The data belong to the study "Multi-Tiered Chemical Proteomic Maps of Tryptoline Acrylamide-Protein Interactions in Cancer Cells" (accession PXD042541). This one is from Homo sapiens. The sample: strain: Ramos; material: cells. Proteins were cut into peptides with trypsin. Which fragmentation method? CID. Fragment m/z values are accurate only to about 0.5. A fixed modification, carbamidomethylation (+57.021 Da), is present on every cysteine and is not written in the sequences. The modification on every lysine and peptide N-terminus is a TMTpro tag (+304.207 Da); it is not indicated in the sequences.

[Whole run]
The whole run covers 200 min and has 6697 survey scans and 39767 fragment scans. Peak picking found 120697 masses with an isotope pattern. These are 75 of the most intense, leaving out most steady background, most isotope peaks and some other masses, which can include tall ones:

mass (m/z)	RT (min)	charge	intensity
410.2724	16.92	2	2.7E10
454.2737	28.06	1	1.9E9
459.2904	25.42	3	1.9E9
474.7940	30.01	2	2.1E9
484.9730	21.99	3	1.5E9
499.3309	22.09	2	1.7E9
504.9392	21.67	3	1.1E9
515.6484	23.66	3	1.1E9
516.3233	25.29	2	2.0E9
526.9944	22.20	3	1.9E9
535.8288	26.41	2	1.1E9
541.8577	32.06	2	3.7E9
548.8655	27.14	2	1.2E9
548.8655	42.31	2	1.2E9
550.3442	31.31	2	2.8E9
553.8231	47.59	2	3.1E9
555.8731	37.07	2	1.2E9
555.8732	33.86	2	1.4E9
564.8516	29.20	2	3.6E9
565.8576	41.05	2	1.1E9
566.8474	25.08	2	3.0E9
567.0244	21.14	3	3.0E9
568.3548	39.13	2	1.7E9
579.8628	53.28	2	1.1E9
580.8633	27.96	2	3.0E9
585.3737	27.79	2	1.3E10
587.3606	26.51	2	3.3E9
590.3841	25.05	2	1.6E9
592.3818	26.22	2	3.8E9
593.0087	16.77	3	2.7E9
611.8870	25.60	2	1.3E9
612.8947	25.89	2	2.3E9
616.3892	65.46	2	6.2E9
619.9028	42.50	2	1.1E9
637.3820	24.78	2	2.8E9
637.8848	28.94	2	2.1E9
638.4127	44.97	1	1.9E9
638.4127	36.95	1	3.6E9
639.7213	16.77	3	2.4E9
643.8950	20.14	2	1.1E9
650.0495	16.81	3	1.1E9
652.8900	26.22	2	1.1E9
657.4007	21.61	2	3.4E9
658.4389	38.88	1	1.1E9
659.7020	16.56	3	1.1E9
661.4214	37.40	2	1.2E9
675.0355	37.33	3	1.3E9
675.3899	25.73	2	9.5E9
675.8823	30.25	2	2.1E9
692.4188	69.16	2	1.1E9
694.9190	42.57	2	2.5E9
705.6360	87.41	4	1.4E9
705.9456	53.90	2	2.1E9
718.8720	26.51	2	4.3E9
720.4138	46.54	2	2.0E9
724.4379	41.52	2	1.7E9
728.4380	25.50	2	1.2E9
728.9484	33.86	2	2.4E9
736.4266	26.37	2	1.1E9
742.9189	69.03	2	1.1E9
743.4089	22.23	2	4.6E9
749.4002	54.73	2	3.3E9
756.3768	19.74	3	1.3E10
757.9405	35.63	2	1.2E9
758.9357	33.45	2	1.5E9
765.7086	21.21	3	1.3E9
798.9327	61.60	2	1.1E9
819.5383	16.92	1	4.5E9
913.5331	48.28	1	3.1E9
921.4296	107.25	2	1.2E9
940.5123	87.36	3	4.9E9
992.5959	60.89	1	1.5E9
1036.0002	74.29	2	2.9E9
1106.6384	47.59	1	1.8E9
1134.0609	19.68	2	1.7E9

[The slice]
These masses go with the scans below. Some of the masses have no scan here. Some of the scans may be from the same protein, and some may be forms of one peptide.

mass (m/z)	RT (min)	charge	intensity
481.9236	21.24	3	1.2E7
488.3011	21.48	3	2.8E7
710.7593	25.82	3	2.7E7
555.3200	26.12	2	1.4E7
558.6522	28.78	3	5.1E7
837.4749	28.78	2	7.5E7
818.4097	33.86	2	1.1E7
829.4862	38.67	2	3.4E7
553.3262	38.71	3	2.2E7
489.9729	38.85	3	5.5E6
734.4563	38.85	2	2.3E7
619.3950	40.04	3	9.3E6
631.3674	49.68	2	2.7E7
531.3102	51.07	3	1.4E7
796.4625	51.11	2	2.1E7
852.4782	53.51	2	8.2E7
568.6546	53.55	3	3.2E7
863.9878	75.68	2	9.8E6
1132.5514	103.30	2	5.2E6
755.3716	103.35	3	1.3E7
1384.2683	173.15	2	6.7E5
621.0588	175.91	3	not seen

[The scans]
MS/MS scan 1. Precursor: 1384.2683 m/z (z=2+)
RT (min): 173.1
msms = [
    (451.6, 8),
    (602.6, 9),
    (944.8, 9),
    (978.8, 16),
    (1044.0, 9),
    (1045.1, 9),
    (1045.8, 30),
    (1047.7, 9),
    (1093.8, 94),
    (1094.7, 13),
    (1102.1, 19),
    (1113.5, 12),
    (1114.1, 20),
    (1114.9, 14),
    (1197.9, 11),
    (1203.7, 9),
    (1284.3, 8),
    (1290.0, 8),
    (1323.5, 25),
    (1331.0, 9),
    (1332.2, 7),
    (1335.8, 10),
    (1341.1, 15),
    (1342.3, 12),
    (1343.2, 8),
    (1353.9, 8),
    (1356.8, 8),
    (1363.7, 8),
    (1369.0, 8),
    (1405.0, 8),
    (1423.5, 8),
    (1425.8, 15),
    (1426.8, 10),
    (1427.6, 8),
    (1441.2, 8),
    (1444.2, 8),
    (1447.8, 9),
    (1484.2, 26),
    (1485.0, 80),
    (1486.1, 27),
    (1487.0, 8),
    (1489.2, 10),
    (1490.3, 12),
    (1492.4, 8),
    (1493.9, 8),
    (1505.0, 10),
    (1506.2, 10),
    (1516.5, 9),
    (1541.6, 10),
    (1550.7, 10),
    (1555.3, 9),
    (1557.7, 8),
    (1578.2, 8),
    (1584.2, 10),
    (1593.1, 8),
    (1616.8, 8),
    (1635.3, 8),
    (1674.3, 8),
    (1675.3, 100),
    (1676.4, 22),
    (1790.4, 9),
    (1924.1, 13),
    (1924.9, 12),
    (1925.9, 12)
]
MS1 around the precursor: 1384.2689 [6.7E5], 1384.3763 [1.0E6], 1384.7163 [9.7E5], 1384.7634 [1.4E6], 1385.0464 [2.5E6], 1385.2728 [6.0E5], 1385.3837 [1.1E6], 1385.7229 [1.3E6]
Identified fragments: {"y1 +K": 451.6, "y11": 1578.2, "y12 +P": 1675.3, "y13 +D": 1790.4, "b3 +ALL": 602.6, "b7": 978.8, "b8 +D": 1093.8, "b8 isotope": 1094.7, "y12 isotope": 1676.4}
First choice: ALLSSSDDPPAEVDIFELLK
Conf.: 65%
Other contenders: GDMANNSVAYSGVKNSLK, probability 10%
From: TBC1 domain family member 9B (TBC1D9B, Q66K14), if the peptide is right

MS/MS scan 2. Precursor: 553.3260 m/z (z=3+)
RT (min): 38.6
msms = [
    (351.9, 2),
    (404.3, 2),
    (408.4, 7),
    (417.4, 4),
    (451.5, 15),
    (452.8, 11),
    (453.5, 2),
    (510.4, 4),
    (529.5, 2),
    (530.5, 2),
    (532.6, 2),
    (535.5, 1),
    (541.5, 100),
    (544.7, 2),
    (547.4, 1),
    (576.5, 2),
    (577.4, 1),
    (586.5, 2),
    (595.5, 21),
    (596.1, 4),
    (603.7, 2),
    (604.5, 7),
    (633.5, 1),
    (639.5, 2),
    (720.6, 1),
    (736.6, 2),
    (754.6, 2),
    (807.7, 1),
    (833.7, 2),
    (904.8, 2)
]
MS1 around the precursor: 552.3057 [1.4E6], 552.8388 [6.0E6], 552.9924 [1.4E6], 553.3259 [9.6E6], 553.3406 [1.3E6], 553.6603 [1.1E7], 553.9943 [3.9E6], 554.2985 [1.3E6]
Identified fragments: {"y1 +K": 451.5, "y3 +ST": 639.5, "y4 +D": 754.6, "b5": 833.7, "b5²⁺": 417.4, "b6²⁺ +A": 452.8, "b7²⁺ +D": 510.4, "b9²⁺ +ST": 604.5, "y4-H2O": 736.6, "b5-H2O²⁺": 408.4, "b9-H2O²⁺": 595.5}
First choice: SQLSLADSTK
Conf.: 90%
Other contenders: -
From: Coiled-coil domain-containing protein 71L (CCDC71L, Q8N9Z2)

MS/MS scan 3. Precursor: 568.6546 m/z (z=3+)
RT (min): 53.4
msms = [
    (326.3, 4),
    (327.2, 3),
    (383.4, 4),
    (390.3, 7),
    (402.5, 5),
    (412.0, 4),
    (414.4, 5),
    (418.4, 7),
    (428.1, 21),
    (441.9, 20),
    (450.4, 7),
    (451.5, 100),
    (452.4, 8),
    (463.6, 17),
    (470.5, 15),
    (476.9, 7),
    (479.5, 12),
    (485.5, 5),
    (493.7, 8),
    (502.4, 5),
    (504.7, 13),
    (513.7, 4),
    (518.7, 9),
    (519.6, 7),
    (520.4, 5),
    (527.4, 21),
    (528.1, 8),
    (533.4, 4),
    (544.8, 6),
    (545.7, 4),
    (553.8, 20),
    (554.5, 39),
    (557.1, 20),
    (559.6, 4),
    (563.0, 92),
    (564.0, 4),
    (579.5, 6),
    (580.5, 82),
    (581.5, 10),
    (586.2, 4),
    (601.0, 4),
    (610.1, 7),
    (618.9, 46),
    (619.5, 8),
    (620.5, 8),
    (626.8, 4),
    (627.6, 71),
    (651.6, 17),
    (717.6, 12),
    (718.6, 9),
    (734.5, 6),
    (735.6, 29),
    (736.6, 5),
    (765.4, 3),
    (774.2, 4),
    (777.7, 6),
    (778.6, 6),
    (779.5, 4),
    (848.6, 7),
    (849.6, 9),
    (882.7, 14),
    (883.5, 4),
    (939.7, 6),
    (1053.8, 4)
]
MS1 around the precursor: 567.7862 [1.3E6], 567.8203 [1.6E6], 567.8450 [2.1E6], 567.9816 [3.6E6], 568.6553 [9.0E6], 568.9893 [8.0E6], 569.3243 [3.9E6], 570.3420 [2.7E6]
Identified fragments: {"y1 +K": 451.5, "y2 +E": 580.5, "y3 +A": 651.6, "y3²⁺": 326.3, "y5²⁺ +GN": 412.0, "y6²⁺ +F": 485.5, "b1 +L": 418.4, "b4 +TTD": 735.6, "b5 +F": 882.7, "b5²⁺": 441.9, "b6 +G": 939.7, "b6²⁺": 470.5, "b7 +N": 1053.8, "b7²⁺": 527.4, "b9²⁺ +AE": 627.6, "b7-H2O²⁺": 518.7, "b8-H2O²⁺": 553.8, "y1 isotope": 452.4, "y2 isotope": 581.5, "b4 isotope": 736.6, "b5 isotope": 883.5}
First choice: LTTDFGNAEK
Conf.: 99%
Other contenders: -
From: Transferrin receptor protein 1 (TFRC, P02786)

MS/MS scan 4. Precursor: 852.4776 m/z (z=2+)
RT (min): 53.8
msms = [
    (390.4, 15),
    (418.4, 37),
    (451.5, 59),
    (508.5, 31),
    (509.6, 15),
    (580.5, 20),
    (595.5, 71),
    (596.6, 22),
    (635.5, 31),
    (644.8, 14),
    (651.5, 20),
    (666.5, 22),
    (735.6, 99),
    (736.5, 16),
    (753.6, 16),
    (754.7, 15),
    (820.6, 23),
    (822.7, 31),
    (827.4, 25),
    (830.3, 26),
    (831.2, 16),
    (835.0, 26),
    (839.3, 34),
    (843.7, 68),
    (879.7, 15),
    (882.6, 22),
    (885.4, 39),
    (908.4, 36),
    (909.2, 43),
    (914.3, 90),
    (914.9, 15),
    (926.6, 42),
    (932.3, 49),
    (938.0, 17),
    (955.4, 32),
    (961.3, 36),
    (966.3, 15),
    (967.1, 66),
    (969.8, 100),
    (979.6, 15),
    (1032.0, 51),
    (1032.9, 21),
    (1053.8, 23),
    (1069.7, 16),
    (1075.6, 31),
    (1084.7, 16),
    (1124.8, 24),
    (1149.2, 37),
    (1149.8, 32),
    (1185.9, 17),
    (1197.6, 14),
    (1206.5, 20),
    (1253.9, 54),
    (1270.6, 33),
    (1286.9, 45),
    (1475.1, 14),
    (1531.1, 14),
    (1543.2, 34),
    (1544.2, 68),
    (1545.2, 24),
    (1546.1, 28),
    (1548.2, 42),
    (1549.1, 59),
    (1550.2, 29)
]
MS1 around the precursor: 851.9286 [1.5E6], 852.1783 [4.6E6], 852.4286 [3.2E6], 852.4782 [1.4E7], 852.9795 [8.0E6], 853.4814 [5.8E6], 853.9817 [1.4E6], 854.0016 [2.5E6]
Same neutral mass as scan 3, at another charge and at about the same time. Recurring here: that scan's b1, b4, b5, b7, y1, y2 and y3.
Identified fragments: {"y1 +K": 451.5, "y2 +E": 580.5, "y3 +A": 651.5, "y5 +GN": 822.7, "y6 +F": 969.8, "y7 +D": 1084.7, "y8 +T": 1185.9, "y9 +T": 1286.9, "b1 +L": 418.4, "b4 +TTD": 735.6, "b5 +F": 882.6, "b7 +GN": 1053.8, "b8 +A": 1124.8, "b9 +E": 1253.9, "a1": 390.4, "prec-H2O²⁺": 843.7, "b4 isotope": 736.5}
First choice: LTTDFGNAEK
Conf.: 99%
Other contenders: -
From: Transferrin receptor protein 1 (TFRC, P02786)

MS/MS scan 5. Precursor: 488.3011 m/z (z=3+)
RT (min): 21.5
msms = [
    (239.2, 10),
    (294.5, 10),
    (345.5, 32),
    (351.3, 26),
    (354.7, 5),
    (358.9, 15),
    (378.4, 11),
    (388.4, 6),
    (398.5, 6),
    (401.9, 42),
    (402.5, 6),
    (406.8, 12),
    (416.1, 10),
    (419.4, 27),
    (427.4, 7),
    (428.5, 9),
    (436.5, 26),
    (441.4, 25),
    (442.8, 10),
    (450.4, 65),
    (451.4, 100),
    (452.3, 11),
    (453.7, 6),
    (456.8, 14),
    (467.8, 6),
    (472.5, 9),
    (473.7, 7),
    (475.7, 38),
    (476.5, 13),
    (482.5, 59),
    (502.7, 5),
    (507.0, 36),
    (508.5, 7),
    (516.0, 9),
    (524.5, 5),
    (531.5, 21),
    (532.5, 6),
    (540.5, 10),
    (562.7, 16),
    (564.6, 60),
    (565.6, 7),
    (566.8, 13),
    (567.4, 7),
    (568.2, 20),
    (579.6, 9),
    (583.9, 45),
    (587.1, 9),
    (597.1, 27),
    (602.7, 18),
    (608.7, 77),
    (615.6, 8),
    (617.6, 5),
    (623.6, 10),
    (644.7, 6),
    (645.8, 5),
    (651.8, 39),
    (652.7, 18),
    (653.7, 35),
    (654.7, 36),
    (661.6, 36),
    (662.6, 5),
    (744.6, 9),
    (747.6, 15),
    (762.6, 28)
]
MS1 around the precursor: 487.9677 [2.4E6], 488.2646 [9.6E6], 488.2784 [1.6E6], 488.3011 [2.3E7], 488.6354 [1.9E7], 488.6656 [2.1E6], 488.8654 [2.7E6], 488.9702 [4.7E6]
Identified fragments: {"y1 +K": 451.4, "y2 +L": 564.6, "y3²⁺ +H": 351.3, "y4²⁺ +T": 401.9, "b1 +N": 419.4, "b3 +IE": 661.6, "b4 +T": 762.6, "b5²⁺ +H": 450.4, "b6²⁺ +L": 507.0, "b4-H2O": 744.6, "b5-H2O²⁺": 441.4, "prec-H2O³⁺": 482.5, "y1 isotope": 452.3, "y2 isotope": 565.6, "b3 isotope": 662.6}
First choice: NIETHLK
Conf.: 99%
Other contenders: -
From: Nck-associated protein 1-like (NCKAP1L, P55160)

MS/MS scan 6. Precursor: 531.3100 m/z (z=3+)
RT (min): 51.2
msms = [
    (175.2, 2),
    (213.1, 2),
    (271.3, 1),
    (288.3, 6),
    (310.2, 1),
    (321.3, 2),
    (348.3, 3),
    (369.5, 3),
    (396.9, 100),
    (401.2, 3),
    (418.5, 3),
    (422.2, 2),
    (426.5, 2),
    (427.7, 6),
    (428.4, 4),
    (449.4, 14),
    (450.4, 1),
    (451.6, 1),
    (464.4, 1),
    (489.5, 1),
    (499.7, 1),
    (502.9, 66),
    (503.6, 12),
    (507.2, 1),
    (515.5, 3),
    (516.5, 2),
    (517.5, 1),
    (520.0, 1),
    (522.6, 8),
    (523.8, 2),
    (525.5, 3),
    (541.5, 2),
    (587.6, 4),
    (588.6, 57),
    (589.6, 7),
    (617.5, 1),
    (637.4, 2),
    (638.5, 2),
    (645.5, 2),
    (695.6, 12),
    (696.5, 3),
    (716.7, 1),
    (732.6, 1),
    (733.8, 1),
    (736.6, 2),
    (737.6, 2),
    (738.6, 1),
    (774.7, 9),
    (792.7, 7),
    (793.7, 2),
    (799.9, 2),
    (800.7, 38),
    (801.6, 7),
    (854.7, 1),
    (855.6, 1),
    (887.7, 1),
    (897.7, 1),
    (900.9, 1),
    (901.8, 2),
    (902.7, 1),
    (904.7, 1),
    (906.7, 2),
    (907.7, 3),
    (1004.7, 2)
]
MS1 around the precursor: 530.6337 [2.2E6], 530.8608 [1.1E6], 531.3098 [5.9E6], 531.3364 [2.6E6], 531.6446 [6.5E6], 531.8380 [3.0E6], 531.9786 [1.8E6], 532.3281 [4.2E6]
Identified fragments: {"y1 +R": 175.2, "y7": 695.6, "y8 +P": 792.7, "y8²⁺": 396.9, "y9 +D": 907.7, "y10²⁺ +P": 502.9, "b3 +ALV": 588.6, "b5 +PD": 800.7, "b6²⁺ +P": 449.4, "y8-H2O": 774.7, "prec-H2O³⁺": 525.5, "b3 isotope": 589.6, "y7 isotope": 696.5, "y8 isotope": 793.7, "b5 isotope": 801.6}
First choice: ALVPDPPGPPTAR
Conf.: 99%
Other contenders: -
From: Coiled-coil domain-containing protein 71L (CCDC71L, Q8N9Z2)

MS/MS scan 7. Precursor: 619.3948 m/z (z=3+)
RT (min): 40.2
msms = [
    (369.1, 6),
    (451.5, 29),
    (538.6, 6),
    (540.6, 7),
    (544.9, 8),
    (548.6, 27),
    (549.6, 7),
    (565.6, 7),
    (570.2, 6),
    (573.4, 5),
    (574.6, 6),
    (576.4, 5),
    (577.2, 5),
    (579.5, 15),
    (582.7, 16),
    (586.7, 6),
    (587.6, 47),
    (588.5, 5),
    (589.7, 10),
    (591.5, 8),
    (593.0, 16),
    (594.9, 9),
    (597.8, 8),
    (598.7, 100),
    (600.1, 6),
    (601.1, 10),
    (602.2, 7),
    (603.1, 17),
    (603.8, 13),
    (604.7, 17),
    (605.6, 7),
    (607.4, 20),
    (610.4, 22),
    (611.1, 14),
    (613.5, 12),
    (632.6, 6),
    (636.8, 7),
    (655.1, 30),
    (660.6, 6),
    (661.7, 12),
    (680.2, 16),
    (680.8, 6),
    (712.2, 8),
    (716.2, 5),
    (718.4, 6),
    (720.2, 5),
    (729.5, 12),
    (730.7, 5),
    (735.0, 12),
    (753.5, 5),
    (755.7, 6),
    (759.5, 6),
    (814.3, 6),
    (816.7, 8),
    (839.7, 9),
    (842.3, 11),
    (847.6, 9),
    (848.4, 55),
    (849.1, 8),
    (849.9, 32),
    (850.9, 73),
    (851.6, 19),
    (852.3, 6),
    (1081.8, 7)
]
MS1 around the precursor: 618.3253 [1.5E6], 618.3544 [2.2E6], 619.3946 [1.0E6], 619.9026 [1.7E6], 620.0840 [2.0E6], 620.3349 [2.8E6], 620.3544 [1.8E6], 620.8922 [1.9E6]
Identified fragments: {"y1 +K": 451.5, "y2 +P": 548.6, "y7²⁺": 712.2, "b5²⁺": 598.7, "b6²⁺ +L": 655.1, "b5-H2O²⁺": 589.7, "y3 or y6²⁺": 661.7, "prec-H2O³⁺": 613.5, "y2 isotope": 549.6}
First choice: ETIKDLPK
Conf.: 95%
Other contenders: -
From: TBC1 domain family member 9B (TBC1D9B, Q66K14)

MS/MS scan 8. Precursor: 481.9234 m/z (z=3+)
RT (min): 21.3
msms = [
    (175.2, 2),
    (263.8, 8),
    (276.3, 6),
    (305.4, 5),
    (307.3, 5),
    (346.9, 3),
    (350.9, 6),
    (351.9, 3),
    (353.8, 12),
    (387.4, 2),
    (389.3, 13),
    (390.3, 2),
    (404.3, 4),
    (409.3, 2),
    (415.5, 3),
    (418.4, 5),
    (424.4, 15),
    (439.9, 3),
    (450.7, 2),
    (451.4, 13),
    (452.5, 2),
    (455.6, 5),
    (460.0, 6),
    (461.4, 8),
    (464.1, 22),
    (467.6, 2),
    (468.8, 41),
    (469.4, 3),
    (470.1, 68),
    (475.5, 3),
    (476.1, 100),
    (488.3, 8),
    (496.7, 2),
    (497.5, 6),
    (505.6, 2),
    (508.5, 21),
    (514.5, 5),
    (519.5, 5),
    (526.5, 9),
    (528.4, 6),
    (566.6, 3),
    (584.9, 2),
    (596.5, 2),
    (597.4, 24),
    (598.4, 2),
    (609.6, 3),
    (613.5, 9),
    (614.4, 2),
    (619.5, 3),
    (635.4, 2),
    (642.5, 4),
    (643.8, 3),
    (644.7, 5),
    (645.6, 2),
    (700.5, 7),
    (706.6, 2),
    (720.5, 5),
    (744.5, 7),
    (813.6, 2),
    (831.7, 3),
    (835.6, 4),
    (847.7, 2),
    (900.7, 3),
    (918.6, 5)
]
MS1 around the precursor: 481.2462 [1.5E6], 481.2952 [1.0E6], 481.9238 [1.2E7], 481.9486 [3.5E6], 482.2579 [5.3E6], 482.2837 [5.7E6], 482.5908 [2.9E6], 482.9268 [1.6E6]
Identified fragments: {"y1 +R": 175.2, "y2 +T": 276.3, "y3 +I": 389.3, "y4 +H": 526.5, "y4²⁺": 263.8, "y5 +S": 613.5, "y5²⁺": 307.3, "y6 +S": 700.5, "y6²⁺": 350.9, "y7 +F": 847.7, "y7²⁺": 424.4, "b2 +YE": 597.4, "b3 +F": 744.5, "b5 +SS": 918.6, "b6²⁺ +H": 528.4, "b7²⁺ +I": 584.9, "y4-H2O": 508.5, "prec-H2O³⁺": 476.1, "y3 isotope": 390.3, "b2 isotope": 598.4, "y5 isotope": 614.4}
First choice: YEFSSHITR
Conf.: 99%
Other contenders: -
From: DNA-binding protein Ikaros (IKZF1, Q13422)

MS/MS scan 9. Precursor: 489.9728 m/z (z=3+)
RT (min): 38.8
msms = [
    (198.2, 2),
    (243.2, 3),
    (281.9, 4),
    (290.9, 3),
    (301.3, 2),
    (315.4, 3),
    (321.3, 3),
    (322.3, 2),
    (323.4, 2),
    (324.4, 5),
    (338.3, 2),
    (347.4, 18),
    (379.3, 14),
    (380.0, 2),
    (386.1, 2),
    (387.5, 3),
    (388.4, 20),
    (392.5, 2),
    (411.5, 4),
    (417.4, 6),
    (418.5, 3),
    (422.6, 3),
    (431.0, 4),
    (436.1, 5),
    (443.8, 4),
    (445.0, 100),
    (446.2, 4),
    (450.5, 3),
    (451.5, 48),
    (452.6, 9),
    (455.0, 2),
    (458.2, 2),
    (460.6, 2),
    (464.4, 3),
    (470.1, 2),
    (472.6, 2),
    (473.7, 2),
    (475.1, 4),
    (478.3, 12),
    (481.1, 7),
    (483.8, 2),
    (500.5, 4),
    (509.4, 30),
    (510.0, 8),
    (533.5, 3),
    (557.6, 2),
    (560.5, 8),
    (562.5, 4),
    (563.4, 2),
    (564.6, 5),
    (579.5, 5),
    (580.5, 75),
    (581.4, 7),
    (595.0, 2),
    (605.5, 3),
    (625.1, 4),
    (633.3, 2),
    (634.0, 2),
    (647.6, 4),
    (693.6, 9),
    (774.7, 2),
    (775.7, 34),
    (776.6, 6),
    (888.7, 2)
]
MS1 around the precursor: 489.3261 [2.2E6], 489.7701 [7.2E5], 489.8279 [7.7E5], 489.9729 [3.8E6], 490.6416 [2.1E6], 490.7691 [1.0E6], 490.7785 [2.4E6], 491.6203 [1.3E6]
Identified fragments: {"y1 +K": 451.5, "y2 +E": 580.5, "y3 +I": 693.6, "y3²⁺": 347.4, "y4²⁺ +Q": 411.5, "b3 +LAA": 560.5, "b4 +S": 647.6, "b5 +Q": 775.7, "b5²⁺": 388.4, "b6 +I": 888.7, "b6²⁺": 445.0, "b7²⁺ +E": 509.4, "y2-H2O": 562.5, "b5-H2O²⁺": 379.3, "y1 isotope": 452.6, "y2-H2O isotope": 563.4, "y2 isotope": 581.4, "b5 isotope": 776.6}
First choice: LAASQIEK
Conf.: 99%
Other contenders: -
From: Transcription factor SOX-5 (SOX5, P35711) (or a close relative)

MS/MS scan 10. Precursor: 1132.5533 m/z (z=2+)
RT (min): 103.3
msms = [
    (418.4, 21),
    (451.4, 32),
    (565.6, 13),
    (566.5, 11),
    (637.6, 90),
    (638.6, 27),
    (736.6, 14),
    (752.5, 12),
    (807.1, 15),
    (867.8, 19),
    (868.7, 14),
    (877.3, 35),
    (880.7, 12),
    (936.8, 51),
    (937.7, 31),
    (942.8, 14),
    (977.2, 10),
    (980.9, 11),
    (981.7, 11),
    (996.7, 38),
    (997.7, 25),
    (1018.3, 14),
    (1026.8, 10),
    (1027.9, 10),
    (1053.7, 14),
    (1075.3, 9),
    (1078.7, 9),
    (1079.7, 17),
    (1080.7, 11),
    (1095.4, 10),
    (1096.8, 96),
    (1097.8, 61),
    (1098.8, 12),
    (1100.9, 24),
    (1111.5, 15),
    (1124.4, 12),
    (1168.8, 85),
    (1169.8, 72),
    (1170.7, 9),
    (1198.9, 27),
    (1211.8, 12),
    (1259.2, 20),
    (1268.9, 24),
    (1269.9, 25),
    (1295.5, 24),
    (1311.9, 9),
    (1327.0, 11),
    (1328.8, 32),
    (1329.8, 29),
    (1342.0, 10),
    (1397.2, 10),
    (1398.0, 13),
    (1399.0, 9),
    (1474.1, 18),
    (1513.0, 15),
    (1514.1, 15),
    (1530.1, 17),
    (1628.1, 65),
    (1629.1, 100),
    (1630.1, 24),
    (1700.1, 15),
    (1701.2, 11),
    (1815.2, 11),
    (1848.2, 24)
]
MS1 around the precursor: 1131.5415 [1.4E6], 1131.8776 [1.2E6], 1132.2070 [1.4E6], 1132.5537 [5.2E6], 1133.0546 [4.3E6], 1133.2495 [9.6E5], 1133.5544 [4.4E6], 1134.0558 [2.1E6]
Identified fragments: {"y1 +K": 451.4, "y2 +W": 637.6, "y3 +D": 752.5, "y5 +PS": 936.8, "y6 +C": 1096.8, "y7 +D": 1211.8, "y8 +G": 1268.9, "y9 +E": 1398.0, "y12 +GNM": 1700.1, "b1 +L": 418.4, "b2 +F": 565.6, "b4 +GN": 736.6, "b5 +M": 867.8, "b6 +E": 996.7, "b7 +G": 1053.7, "b8 +D": 1168.8, "b9 +C": 1328.8, "b11 +PS": 1513.0, "b12 +D": 1628.1, "y6-H2O": 1078.7, "y6-NH3": 1079.7, "y2 isotope": 638.6, "y5 isotope": 937.7, "b6 isotope": 997.7, "y6-NH3 isotope": 1080.7, "y6 isotope": 1097.8, "b8 isotope": 1169.8, "b9 isotope": 1329.8, "y9 isotope": 1399.0, "b11 isotope": 1514.1, "y12 isotope": 1701.2}
First choice: LFGNMEGDCPSDWK
Conf.: 99%
Other contenders: -
From: Transferrin receptor protein 1 (TFRC, P02786)

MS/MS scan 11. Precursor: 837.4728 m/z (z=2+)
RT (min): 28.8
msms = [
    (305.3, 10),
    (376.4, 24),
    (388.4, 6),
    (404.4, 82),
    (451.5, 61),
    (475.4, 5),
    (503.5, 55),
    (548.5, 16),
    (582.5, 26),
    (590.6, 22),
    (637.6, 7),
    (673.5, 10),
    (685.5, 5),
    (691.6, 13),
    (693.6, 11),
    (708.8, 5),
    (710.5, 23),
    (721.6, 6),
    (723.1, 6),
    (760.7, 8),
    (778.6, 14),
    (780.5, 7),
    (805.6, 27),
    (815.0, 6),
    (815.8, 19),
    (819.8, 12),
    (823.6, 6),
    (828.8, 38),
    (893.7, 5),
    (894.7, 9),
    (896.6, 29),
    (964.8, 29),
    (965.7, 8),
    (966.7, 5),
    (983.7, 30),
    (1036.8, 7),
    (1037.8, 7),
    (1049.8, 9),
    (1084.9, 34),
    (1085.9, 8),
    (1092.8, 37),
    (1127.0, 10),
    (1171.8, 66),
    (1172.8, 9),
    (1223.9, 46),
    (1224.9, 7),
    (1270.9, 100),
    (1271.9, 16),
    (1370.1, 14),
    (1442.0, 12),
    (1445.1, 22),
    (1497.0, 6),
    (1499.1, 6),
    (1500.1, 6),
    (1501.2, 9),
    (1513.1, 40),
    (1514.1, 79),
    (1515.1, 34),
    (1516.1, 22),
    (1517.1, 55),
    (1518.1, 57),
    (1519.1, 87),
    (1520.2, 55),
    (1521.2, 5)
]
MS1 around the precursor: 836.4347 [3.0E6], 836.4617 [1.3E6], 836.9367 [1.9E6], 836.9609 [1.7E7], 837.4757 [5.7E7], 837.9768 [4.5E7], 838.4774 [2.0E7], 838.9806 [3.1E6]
Identified fragments: {"y1 +K": 451.5, "y2 +M": 582.5, "y3 +Q": 710.5, "y5 +GE": 896.6, "y6 +S": 983.7, "y7 +T": 1084.9, "y8 +S": 1171.8, "y9 +V": 1270.9, "b1 +V": 404.4, "b2 +V": 503.5, "b3 +S": 590.6, "b4 +T": 691.6, "b5 +S": 778.6, "b7 +GE": 964.8, "b8 +Q": 1092.8, "b9 +M": 1223.9, "y3-NH3": 693.6, "b4-H2O": 673.5, "b5-H2O": 760.7, "a1": 376.4, "a2": 475.4, "prec-H2O²⁺": 828.8, "y7 isotope": 1085.9, "y8 isotope": 1172.8, "b9 isotope": 1224.9, "y9 isotope": 1271.9}
First choice: VVSTSGEQMK
Conf.: 99%
Other contenders: -
From: DNA-binding protein Ikaros (IKZF1, Q13422)

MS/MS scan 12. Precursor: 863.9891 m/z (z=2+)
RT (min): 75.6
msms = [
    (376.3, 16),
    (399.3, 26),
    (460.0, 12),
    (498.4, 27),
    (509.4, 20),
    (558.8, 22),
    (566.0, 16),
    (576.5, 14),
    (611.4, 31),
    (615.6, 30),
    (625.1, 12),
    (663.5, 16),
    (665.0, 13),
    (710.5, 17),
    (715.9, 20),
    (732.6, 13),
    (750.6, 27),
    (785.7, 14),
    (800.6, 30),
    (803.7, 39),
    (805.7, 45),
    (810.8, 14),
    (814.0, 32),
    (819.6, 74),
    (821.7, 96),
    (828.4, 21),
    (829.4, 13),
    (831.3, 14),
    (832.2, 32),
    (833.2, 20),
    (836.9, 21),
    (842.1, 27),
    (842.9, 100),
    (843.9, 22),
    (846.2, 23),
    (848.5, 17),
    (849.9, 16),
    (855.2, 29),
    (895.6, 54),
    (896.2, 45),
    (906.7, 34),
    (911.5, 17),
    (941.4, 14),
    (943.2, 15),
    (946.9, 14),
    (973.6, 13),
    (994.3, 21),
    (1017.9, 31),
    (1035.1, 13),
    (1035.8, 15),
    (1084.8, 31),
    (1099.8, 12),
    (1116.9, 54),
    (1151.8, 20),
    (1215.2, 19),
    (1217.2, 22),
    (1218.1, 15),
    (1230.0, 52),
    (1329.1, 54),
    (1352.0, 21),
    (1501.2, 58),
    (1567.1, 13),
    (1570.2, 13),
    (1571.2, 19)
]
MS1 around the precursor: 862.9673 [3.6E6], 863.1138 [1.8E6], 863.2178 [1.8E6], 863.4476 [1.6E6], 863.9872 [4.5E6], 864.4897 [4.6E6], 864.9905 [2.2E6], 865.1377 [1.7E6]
Identified fragments: {"y4": 399.3, "y5 +V": 498.4, "y6 +L": 611.4, "y7 +V": 710.5, "y9 +PV": 906.7, "y12 +SSA": 1151.8, "y14 +SL": 1352.0, "b1 +A": 376.3, "b3 +SL": 576.5, "b4 +S": 663.5, "b5 +S": 750.6, "b6 +A": 821.7, "b8 +PV": 1017.9, "b9 +V": 1116.9, "b10 +L": 1230.0, "b11 +V": 1329.1, "b13 +GD": 1501.2, "b14²⁺ +H": 819.6, "b5-H2O": 732.6, "b6-H2O": 803.7, "prec-H2O²⁺": 855.2}
First choice: ASLSSAPVVLVGDHA
Conf.: 99%
Other contenders: -
From: MAP kinase-interacting serine/threonine-protein kinase 2 (MKNK2, Q9HBH9)

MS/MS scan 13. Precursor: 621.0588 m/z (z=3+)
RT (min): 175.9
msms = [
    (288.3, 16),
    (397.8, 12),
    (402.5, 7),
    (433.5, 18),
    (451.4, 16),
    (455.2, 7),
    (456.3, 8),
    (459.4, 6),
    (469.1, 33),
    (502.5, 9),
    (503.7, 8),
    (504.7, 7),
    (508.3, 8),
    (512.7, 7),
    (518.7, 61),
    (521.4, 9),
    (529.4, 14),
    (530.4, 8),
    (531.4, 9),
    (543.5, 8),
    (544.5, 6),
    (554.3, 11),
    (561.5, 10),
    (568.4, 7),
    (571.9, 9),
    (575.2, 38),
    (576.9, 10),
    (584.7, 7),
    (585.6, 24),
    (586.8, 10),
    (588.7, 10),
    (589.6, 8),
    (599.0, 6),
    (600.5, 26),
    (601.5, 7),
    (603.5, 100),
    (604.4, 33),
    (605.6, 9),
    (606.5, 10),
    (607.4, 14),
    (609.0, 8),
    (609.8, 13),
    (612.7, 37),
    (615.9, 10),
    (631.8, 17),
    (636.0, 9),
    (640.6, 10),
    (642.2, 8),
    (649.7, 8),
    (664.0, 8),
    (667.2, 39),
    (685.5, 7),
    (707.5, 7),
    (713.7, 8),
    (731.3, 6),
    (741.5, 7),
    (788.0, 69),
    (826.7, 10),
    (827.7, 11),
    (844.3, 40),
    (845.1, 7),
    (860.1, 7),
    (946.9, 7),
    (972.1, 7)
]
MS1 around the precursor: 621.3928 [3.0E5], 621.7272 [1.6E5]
Identified fragments: {"y2 +LR": 288.3, "y4 +QL": 529.4, "y5 +A": 600.5, "y6 +L": 713.7, "y7 +I": 826.7, "y12²⁺": 612.7, "b7²⁺": 469.1, "b8²⁺ +V": 518.7, "b9²⁺ +I": 575.2, "b10²⁺ +L": 631.8, "b11²⁺ +A": 667.2, "b12²⁺ +Q": 731.3, "b13²⁺ +L": 788.0, "b14²⁺ +L": 844.3, "y5 isotope": 601.5}
First choice: VYAVGAAVILAQLLR
Conf.: 90%
Other contenders: -
From: Polyprenol dehydrogenase (DHRSX, Q8N5I4)

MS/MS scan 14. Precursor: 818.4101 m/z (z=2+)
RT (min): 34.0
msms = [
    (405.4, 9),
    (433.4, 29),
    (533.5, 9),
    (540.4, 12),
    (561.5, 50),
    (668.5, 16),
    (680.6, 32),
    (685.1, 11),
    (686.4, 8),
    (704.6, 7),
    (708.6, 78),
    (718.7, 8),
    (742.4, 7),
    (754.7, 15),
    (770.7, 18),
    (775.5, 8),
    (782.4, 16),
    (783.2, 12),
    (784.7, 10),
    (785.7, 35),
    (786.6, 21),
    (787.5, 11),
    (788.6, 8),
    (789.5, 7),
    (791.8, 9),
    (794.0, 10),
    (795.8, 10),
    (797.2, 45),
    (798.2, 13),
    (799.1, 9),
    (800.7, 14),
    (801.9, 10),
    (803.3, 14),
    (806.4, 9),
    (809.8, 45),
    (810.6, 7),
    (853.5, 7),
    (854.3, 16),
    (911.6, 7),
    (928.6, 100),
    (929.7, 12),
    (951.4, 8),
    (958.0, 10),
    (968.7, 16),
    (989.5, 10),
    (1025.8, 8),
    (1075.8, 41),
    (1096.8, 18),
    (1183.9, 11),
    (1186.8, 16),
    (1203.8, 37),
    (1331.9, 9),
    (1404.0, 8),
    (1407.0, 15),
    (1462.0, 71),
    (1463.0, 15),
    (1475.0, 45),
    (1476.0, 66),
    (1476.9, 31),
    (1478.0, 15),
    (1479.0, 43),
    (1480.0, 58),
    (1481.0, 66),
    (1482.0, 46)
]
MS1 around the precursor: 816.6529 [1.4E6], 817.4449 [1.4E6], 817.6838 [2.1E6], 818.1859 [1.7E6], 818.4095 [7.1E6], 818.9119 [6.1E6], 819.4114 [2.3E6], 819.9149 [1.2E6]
Identified fragments: {"y4": 540.4, "y6 +GA": 668.5, "y8 +PY": 928.6, "y9 +F": 1075.8, "y10 +Q": 1203.8, "b1 +Q": 433.4, "b2 +Q": 561.5, "b3 +F": 708.6, "b5 +PY": 968.7, "b6 +G": 1025.8, "b7 +A": 1096.8, "b8 +S": 1183.9, "b10 +YD": 1462.0, "y8-NH3": 911.6, "y10-NH3": 1186.8, "a1": 405.4, "a2": 533.5, "a3": 680.6, "prec-H2O²⁺": 809.8, "y8 isotope": 929.7, "b10 isotope": 1463.0}
First choice: QQFPYGASYDR
Conf.: 99%
Other contenders: -
From: AT-rich interactive domain-containing protein 1B (ARID1B, Q8NFD5)

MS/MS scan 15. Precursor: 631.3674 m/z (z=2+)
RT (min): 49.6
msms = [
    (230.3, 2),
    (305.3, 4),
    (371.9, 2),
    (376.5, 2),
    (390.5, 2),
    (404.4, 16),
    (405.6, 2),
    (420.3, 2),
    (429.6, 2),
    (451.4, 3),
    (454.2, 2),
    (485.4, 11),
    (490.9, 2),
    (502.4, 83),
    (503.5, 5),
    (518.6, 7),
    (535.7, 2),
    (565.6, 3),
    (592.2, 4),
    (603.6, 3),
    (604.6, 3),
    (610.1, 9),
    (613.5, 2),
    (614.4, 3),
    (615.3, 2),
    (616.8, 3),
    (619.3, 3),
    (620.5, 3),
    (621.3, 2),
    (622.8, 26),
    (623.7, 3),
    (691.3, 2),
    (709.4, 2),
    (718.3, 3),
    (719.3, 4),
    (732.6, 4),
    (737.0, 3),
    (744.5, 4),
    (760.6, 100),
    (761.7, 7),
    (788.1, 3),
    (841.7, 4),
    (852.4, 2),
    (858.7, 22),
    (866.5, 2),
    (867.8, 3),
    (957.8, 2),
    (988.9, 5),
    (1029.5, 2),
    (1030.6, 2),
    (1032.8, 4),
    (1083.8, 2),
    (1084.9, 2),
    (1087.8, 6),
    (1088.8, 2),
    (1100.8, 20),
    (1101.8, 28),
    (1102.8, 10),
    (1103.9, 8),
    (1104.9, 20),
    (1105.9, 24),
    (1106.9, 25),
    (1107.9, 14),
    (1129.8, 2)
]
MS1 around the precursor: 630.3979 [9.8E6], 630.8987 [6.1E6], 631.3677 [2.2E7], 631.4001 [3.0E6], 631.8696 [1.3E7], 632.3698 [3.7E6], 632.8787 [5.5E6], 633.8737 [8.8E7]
Identified fragments: {"y4": 502.4, "y6 +LE": 744.5, "y7 +N": 858.7, "b1 +V": 404.4, "b2 +N": 518.6, "b4 +LE": 760.6, "b6 +PM": 988.9, "b7 +V": 1087.8, "y4-NH3": 485.4, "y7-NH3": 841.7, "a1": 376.5, "a3": 603.6, "a4": 732.6, "prec-H2O²⁺": 622.8, "y4 isotope": 503.5, "b4 isotope": 761.7, "b7 isotope": 1088.8}
First choice: VNLEPMVR
Conf.: 99%
Other contenders: -
From: Coiled-coil domain-containing protein 71L (CCDC71L, Q8N9Z2)

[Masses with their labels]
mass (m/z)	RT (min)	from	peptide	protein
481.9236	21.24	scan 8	YEFSSHITR	IKZF1
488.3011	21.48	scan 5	NIETHLK	NCKAP1L
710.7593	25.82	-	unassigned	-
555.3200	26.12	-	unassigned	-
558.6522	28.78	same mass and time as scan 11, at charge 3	VVSTSGEQMK	IKZF1
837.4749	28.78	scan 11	VVSTSGEQMK	IKZF1
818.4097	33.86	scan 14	QQFPYGASYDR	ARID1B
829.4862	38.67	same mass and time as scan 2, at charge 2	SQLSLADSTK	CCDC71L
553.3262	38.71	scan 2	SQLSLADSTK	CCDC71L
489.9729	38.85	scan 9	LAASQIEK	SOX5 (or a close relative)
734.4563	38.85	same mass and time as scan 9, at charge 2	LAASQIEK	SOX5 (or a close relative)
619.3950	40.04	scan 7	ETIKDLPK	TBC1D9B
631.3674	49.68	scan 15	VNLEPMVR	CCDC71L
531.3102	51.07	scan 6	ALVPDPPGPPTAR	CCDC71L
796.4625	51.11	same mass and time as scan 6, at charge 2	ALVPDPPGPPTAR	CCDC71L
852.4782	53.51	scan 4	LTTDFGNAEK	TFRC
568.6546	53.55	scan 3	LTTDFGNAEK	TFRC
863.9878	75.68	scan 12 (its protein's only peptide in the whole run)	ASLSSAPVVLVGDHA	MKNK2 (rests on one peptide)
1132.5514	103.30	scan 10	LFGNMEGDCPSDWK	TFRC
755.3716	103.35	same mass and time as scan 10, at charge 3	LFGNMEGDCPSDWK	TFRC
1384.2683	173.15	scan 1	ALLSSSDDPPAEVDIFELLK (uncertain)	TBC1D9B, if the peptide is right
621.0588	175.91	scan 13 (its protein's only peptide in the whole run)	VYAVGAAVILAQLLR	DHRSX (rests on one peptide)

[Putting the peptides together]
- Scans 2, 6 and 15: 3 peptides of Coiled-coil domain-containing protein 71L (CCDC71L, Q8N9Z2). These scans cover residues 45-54, 106-118 and 219-226 of its 235 residues.
- Scans 3, 4 and 10: 2 peptides of Transferrin receptor protein 1 (TFRC, P02786). These scans cover residues 345-358 and 656-665 of its 760 residues.
- Scans 8 and 11: 2 peptides of DNA-binding protein Ikaros (IKZF1, Q13422). These scans cover residues 451-460 and 503-511 of its 519 residues.